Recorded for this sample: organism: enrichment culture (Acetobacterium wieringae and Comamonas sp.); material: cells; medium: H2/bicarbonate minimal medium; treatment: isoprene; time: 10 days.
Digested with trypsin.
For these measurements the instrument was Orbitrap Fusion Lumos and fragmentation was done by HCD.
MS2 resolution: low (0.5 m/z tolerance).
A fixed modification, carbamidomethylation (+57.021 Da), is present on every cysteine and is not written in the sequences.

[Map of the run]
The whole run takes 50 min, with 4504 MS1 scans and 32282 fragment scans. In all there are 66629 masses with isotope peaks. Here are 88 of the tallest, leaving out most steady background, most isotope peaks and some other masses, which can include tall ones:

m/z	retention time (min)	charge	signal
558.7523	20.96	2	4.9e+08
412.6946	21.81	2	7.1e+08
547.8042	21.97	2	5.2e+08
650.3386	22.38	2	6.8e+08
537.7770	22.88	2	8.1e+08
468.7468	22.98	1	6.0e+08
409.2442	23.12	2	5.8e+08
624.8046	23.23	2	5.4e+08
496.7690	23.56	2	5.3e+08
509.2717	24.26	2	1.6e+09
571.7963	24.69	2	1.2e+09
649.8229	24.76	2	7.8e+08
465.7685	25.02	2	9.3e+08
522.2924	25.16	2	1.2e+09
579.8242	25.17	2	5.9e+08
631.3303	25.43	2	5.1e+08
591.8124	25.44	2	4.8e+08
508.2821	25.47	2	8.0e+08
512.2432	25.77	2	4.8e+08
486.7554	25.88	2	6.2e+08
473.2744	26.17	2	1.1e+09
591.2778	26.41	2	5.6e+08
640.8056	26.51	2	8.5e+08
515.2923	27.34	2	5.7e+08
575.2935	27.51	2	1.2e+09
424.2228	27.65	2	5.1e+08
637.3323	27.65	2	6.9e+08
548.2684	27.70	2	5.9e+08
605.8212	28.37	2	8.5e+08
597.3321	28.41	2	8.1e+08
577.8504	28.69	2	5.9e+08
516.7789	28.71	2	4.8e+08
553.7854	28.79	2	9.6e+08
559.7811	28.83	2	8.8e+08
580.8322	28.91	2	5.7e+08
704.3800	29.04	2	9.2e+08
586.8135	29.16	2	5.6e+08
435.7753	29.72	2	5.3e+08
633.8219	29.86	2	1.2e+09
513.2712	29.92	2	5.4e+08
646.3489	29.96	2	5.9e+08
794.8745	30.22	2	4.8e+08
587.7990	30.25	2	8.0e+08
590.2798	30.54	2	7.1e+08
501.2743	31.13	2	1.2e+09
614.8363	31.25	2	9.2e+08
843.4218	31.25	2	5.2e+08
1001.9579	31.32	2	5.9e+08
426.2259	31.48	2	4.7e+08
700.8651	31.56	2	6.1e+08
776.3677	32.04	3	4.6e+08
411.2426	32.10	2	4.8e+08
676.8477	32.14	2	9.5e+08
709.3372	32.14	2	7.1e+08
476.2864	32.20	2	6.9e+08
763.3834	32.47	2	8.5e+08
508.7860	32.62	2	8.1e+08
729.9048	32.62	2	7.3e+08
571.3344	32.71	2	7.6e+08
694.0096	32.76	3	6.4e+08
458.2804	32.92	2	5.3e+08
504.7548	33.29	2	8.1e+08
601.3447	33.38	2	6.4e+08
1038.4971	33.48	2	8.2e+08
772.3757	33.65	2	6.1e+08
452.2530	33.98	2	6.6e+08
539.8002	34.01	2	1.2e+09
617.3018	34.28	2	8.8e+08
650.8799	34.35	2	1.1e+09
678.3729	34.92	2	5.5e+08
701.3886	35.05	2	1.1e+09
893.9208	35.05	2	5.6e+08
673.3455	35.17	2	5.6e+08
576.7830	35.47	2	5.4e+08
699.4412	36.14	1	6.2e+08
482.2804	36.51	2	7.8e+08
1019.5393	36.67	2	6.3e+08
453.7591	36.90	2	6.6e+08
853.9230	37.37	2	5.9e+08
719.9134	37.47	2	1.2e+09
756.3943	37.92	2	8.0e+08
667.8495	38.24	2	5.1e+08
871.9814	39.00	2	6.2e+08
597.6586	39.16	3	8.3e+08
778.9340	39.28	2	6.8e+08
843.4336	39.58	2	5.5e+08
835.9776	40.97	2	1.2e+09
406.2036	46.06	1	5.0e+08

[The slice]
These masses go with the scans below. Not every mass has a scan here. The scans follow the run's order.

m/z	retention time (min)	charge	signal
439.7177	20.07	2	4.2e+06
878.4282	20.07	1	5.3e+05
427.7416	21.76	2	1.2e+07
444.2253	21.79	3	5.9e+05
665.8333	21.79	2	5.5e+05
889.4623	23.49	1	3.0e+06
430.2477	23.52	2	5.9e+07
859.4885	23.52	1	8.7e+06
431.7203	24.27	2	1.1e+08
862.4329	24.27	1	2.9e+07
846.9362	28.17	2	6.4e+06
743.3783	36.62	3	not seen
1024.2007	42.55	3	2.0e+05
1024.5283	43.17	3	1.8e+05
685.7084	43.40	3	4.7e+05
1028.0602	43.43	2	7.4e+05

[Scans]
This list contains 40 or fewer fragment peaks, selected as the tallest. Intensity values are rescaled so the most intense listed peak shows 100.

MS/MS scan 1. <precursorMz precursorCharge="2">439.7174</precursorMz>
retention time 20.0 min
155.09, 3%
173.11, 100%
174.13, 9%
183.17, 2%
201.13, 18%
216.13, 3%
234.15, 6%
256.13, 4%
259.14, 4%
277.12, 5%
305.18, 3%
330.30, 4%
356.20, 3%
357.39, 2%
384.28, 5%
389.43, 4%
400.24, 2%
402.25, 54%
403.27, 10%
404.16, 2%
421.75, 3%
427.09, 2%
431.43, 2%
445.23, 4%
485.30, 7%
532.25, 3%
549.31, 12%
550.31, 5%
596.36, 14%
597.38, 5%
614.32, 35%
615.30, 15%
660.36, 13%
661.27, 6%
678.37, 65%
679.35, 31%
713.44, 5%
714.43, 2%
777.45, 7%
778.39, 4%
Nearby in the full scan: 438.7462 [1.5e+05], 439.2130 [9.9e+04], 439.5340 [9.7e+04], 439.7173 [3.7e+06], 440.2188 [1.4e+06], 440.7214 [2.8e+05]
Fragment assignments:
ion	m/z
a2	173.11
b2-H2O	183.17
b2	201.13
y2-H2O	216.13
y2	234.15
y3	305.18
b3	330.30
y4-H2O	384.28
y4	402.25
y4 iso1	403.27
y5-NH3	532.25
y5	549.31
y5 iso1	550.31
y6-H2O	660.36
y6	678.37
y6 iso1	679.35
y7	777.45
y7 iso1	778.39
Hits:
  TVEM(ox)PASK [99%]

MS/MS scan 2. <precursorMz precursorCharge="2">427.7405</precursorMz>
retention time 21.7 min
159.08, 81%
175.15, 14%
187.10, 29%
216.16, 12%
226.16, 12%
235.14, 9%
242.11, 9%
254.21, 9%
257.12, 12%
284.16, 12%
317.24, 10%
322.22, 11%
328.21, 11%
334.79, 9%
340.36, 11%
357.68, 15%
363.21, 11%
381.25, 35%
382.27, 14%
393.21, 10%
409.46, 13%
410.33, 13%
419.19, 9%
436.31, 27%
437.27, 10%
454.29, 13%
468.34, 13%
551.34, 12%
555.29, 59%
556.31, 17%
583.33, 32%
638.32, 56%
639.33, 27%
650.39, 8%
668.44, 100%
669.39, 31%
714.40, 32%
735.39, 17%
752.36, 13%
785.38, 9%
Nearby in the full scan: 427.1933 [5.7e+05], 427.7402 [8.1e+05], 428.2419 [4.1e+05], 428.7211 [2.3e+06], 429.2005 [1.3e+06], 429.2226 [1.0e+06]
Fragment assignments:
ion	m/z
a2	159.08
y1	175.15
b2	187.10
a3	216.16
b3-H2O	226.16
y6 2+	334.79
b5-H2O	436.31
b5-H2O iso1	437.27
b5	454.29
b6	551.34
y6-H2O	650.39
y6	668.44
y6 iso1	669.39
Hits:
  VSGLPPER [70%]

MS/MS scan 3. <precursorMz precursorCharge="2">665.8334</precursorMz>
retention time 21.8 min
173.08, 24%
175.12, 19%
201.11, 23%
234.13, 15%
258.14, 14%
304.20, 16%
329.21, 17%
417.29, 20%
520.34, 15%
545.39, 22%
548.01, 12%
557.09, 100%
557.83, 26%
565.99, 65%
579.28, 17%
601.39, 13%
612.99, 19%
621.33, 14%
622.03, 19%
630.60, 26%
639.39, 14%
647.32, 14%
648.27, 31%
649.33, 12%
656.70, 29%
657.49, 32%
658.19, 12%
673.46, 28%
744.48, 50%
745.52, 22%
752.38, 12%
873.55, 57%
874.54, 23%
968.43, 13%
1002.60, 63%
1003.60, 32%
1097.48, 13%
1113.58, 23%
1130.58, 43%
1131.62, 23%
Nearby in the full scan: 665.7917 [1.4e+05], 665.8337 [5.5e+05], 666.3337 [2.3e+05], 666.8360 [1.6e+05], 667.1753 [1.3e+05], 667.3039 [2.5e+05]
Fragment assignments:
ion	m/z
a2	173.08
y1	175.12
b2	201.11
y2	304.20
b3	329.21
y3	417.29
y4	545.39
y9 2+	565.99
y10-H2O 2+	621.33
y10 2+	630.60
precursor-H2O 2+	656.70
b6	658.19
y5	673.46
y6	744.48
y6 iso1	745.52
y7	873.55
y7 iso1	874.54
y8	1002.60
y8 iso1	1003.60
y9-NH3	1113.58
y9	1130.58
y9 iso1	1131.62
Hits:
  AEQEEAQKIER [99%]

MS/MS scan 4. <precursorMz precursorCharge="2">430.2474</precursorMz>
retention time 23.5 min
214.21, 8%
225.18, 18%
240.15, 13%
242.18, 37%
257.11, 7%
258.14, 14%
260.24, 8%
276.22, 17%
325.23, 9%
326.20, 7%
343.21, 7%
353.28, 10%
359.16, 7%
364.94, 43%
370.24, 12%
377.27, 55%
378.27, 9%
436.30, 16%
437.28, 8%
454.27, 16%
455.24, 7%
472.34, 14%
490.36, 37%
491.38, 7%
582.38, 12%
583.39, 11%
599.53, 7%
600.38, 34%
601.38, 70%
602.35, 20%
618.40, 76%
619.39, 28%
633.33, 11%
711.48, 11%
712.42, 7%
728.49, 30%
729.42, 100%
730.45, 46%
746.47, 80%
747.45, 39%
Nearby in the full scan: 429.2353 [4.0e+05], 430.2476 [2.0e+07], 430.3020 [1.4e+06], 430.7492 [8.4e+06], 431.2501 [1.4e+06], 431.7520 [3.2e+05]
Fragment assignments:
ion	m/z
a2	214.21
b2-NH3	225.18
b2	242.18
y2-H2O	258.14
y2	276.22
b3-NH3	353.28
y3-H2O	359.16
b3	370.24
y3	377.27
y3 iso1	378.27
y4-H2O	472.34
y4	490.36
y4 iso1	491.38
y5	618.40
y5 iso1	619.39
y6	746.47
y6 iso1	747.45
Hits:
  IQQLTEK [90%]

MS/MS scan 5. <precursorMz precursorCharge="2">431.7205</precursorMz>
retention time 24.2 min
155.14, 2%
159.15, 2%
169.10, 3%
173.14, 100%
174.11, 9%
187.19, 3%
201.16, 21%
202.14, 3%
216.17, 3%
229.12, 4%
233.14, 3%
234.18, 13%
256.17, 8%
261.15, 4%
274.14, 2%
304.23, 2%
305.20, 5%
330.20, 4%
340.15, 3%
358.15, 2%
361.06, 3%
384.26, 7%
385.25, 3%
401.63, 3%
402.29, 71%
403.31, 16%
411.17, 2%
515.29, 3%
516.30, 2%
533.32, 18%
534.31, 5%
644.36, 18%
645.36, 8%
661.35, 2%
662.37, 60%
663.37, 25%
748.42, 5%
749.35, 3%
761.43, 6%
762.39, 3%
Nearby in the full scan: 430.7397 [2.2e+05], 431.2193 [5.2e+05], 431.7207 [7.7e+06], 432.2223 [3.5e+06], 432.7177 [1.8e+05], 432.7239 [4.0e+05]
Relative to scan 1, the neutral mass is about 15.99 Da lighter. The peaks in common include scan 1's b2, b3, y2, y3 and y4. Moved by the same mass: scan 1's y5 to 533.32, y6 to 662.37, y7 to 761.43.
Fragment assignments:
ion	m/z
a2	173.14
b2	201.16
y2-H2O	216.17
y2	234.18
y3	305.20
b3	330.20
y4-H2O	384.26
y4	402.29
y4 iso1	403.31
y5-H2O	515.29
y5	533.32
y5 iso1	534.31
y6-H2O	644.36
y6	662.37
y6 iso1	663.37
y7	761.43
y7 iso1	762.39
Hits:
  TVEMPASK [99%]

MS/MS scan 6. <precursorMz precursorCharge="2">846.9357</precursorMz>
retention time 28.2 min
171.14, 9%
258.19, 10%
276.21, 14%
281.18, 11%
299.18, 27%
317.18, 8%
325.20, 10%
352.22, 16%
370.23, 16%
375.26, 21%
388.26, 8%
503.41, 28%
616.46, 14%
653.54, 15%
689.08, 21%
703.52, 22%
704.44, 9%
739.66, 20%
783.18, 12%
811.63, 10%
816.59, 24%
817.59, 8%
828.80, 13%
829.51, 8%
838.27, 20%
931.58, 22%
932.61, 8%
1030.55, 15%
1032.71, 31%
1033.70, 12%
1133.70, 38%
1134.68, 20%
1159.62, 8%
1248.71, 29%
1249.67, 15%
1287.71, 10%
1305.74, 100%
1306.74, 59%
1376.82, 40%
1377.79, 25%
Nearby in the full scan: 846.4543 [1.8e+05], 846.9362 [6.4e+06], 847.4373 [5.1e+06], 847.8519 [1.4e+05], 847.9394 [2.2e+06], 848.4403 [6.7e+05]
Fragment assignments:
ion	m/z
y2-H2O	258.19
y2	276.21
y3-NH3	388.26
y6	703.52
precursor-H2O 2+	838.27
y12	1306.74
Hits:
  CLILGFTANAQVEEK [40%]
  CLLIGFTANAQVEEK [40%]
These differ only by I and L, which have the same mass.

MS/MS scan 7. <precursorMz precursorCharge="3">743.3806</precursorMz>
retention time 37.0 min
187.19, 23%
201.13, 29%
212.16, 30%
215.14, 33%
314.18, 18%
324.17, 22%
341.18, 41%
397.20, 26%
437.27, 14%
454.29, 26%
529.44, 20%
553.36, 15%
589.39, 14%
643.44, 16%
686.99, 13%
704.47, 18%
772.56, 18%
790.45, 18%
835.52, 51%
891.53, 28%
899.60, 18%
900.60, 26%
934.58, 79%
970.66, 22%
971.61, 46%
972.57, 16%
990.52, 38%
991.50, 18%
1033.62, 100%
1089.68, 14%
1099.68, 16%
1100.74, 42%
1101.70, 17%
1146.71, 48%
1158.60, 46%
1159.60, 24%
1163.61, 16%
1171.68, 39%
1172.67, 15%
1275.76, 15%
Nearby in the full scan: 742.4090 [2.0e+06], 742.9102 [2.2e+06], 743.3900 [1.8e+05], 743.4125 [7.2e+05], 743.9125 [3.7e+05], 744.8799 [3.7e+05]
Fragment assignments:
ion	m/z
b3-NH3	324.17
b3	341.18
b17 2+	835.52
b9	900.60
y9 or b10	971.61
y10	1099.68
Hits:
  RALDSGGQDASAQPLSDLTGLR [50%]

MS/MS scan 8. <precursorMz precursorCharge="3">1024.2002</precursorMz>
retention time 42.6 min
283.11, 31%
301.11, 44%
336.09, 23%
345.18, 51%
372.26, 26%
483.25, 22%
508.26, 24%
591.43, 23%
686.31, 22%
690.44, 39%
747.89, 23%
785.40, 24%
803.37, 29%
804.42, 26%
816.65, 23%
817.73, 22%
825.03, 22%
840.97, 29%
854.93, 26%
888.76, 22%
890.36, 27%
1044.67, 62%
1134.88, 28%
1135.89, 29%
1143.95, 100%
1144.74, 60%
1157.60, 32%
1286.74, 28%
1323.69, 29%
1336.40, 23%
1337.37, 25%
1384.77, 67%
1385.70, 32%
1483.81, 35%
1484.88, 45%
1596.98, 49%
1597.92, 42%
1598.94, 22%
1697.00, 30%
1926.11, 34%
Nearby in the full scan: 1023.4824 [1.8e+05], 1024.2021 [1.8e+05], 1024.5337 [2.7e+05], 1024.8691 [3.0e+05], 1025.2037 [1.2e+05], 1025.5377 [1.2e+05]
Fragment assignments:
ion	m/z
b3-H2O	283.11
b3	301.11
y3	345.18
a4	372.26
b5-H2O	483.25
y4	508.26
b9	785.40
y19 2+ or y9	1044.67
b23 2+	1135.89
y21 2+	1143.95
y10	1157.60
b14-H2O	1286.74
y26 2+	1336.40
y12	1384.77
y12 iso1	1385.70
y13	1483.81
y14	1596.98
y14 iso1	1597.92
Hits:
  ENGVTGGGLPTYGTAVLVNIINEHGVYPTK [90%]

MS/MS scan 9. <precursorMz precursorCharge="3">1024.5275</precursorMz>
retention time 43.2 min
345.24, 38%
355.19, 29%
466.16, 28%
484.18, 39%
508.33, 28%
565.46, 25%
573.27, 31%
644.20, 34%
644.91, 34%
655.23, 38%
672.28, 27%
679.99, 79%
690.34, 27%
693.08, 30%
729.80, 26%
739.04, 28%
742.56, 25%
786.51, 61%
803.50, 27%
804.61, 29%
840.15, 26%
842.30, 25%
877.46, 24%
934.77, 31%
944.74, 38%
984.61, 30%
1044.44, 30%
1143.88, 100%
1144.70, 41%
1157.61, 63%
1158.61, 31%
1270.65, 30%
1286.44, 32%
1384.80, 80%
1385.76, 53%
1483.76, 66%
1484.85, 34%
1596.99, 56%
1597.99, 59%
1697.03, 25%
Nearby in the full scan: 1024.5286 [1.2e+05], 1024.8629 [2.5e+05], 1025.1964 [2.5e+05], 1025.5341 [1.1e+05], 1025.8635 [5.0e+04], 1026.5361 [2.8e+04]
Against scan 8, this peptide measures about 0.98 Da heavier. The peaks in common include scan 8's y3, y4, y10, y12, y13, y14 and y21 2+.
Fragment assignments:
ion	m/z
y3	345.24
y8 2+	466.16
b5-H2O	484.18
y4	508.33
b8-H2O	655.23
b15-H2O 2+	679.99
y12 2+	693.08
b16-H2O 2+ or b16-NH3 2+	729.80
y13 2+	742.56
b9	786.51
y17 2+	934.77
b11	984.61
y9	1044.44
y21 2+	1143.88
y10	1157.61
y10 iso1	1158.61
y11	1270.65
y12	1384.80
y13	1483.76
y13 iso1	1484.85
y14	1596.99
y14 iso1	1597.99
Hits:
  EN(deam)GVTGGGLPTYGTAVLVNIINEHGVYPTK [70%]

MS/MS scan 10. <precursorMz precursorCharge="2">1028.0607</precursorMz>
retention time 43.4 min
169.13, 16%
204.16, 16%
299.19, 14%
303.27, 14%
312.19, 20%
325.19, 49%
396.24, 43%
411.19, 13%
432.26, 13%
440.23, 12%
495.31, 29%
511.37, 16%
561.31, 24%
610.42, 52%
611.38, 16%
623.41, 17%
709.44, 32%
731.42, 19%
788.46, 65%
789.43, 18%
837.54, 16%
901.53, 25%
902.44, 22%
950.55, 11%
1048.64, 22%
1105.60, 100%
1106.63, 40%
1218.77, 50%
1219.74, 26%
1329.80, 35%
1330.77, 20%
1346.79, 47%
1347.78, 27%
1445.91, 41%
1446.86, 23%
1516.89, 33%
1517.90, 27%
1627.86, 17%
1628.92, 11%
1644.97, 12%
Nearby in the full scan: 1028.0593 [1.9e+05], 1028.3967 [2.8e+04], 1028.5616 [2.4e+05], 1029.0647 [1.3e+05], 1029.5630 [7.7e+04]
Fragment assignments:
ion	m/z
y2	204.16
y3	303.27
b3	312.19
b4	411.19
y4	432.26
a5	511.37
y5	561.31
b6	610.42
b6 iso1	611.38
b7	709.44
y7	731.42
y8	788.46
y8 iso1	789.43
b8	837.54
y9	901.53
b9	950.55
y10	1048.64
y11	1105.60
y11 iso1	1106.63
y12	1218.77
y12 iso1	1219.74
y13	1346.79
y13 iso1	1347.78
y14	1445.91
y14 iso1	1446.86
y15	1516.89
y15 iso1	1517.90
y16-NH3	1627.86
y16-NH3 iso1	1628.92
y16	1644.97
Hits:
  VDPVQAVQLGFIGGIEEVGK [99%]

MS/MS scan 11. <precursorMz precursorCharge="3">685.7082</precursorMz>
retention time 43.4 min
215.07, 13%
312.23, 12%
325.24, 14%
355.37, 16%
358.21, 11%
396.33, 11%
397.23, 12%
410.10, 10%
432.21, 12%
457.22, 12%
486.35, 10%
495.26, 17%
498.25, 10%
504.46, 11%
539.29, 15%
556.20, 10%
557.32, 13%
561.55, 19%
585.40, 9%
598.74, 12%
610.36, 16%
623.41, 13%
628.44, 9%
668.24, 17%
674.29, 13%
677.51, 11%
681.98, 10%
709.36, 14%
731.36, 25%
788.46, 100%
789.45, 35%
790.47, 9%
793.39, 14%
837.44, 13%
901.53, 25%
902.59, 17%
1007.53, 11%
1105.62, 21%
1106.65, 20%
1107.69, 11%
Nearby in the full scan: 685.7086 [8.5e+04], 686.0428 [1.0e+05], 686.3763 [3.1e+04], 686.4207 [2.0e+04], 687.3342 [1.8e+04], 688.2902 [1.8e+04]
Same neutral mass as scan 10, at another charge and at about the same time. The peaks in common include that scan's b6, b7, b8, y4, y7, y8, y9 and y11.
Fragment assignments:
ion	m/z
b2	215.07
b3	312.23
b7 2+	355.37
y4	432.21
b10-H2O 2+	495.26
b10 2+	504.46
b5	539.29
b6	610.36
y6	674.29
b7	709.36
y7	731.36
y8	788.46
y8 iso1	789.45
b8	837.44
y9	901.53
y9 iso1	902.59
b10	1007.53
y11	1105.62
Hits:
  VDPVQAVQLGFIGGIEEVGK [99%]

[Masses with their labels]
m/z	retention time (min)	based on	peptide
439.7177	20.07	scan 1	TVEM(ox)PASK
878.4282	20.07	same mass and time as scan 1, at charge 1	TVEM(ox)PASK
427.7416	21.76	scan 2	VSGLPPER (uncertain)
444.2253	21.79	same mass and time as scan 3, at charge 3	AEQEEAQKIER
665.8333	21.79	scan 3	AEQEEAQKIER
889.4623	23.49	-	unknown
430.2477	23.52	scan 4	IQQLTEK
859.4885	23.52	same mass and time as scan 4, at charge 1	IQQLTEK
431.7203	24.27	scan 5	TVEMPASK
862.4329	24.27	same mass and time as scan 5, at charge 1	TVEMPASK
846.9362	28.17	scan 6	CLILGFTANAQVEEK (only a guess)
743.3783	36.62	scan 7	RALDSGGQDASAQPLSDLTGLR (uncertain)
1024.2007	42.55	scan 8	ENGVTGGGLPTYGTAVLVNIINEHGVYPTK
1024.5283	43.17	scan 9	EN(deam)GVTGGGLPTYGTAVLVNIINEHGVYPTK (uncertain)
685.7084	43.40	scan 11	VDPVQAVQLGFIGGIEEVGK
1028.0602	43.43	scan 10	VDPVQAVQLGFIGGIEEVGK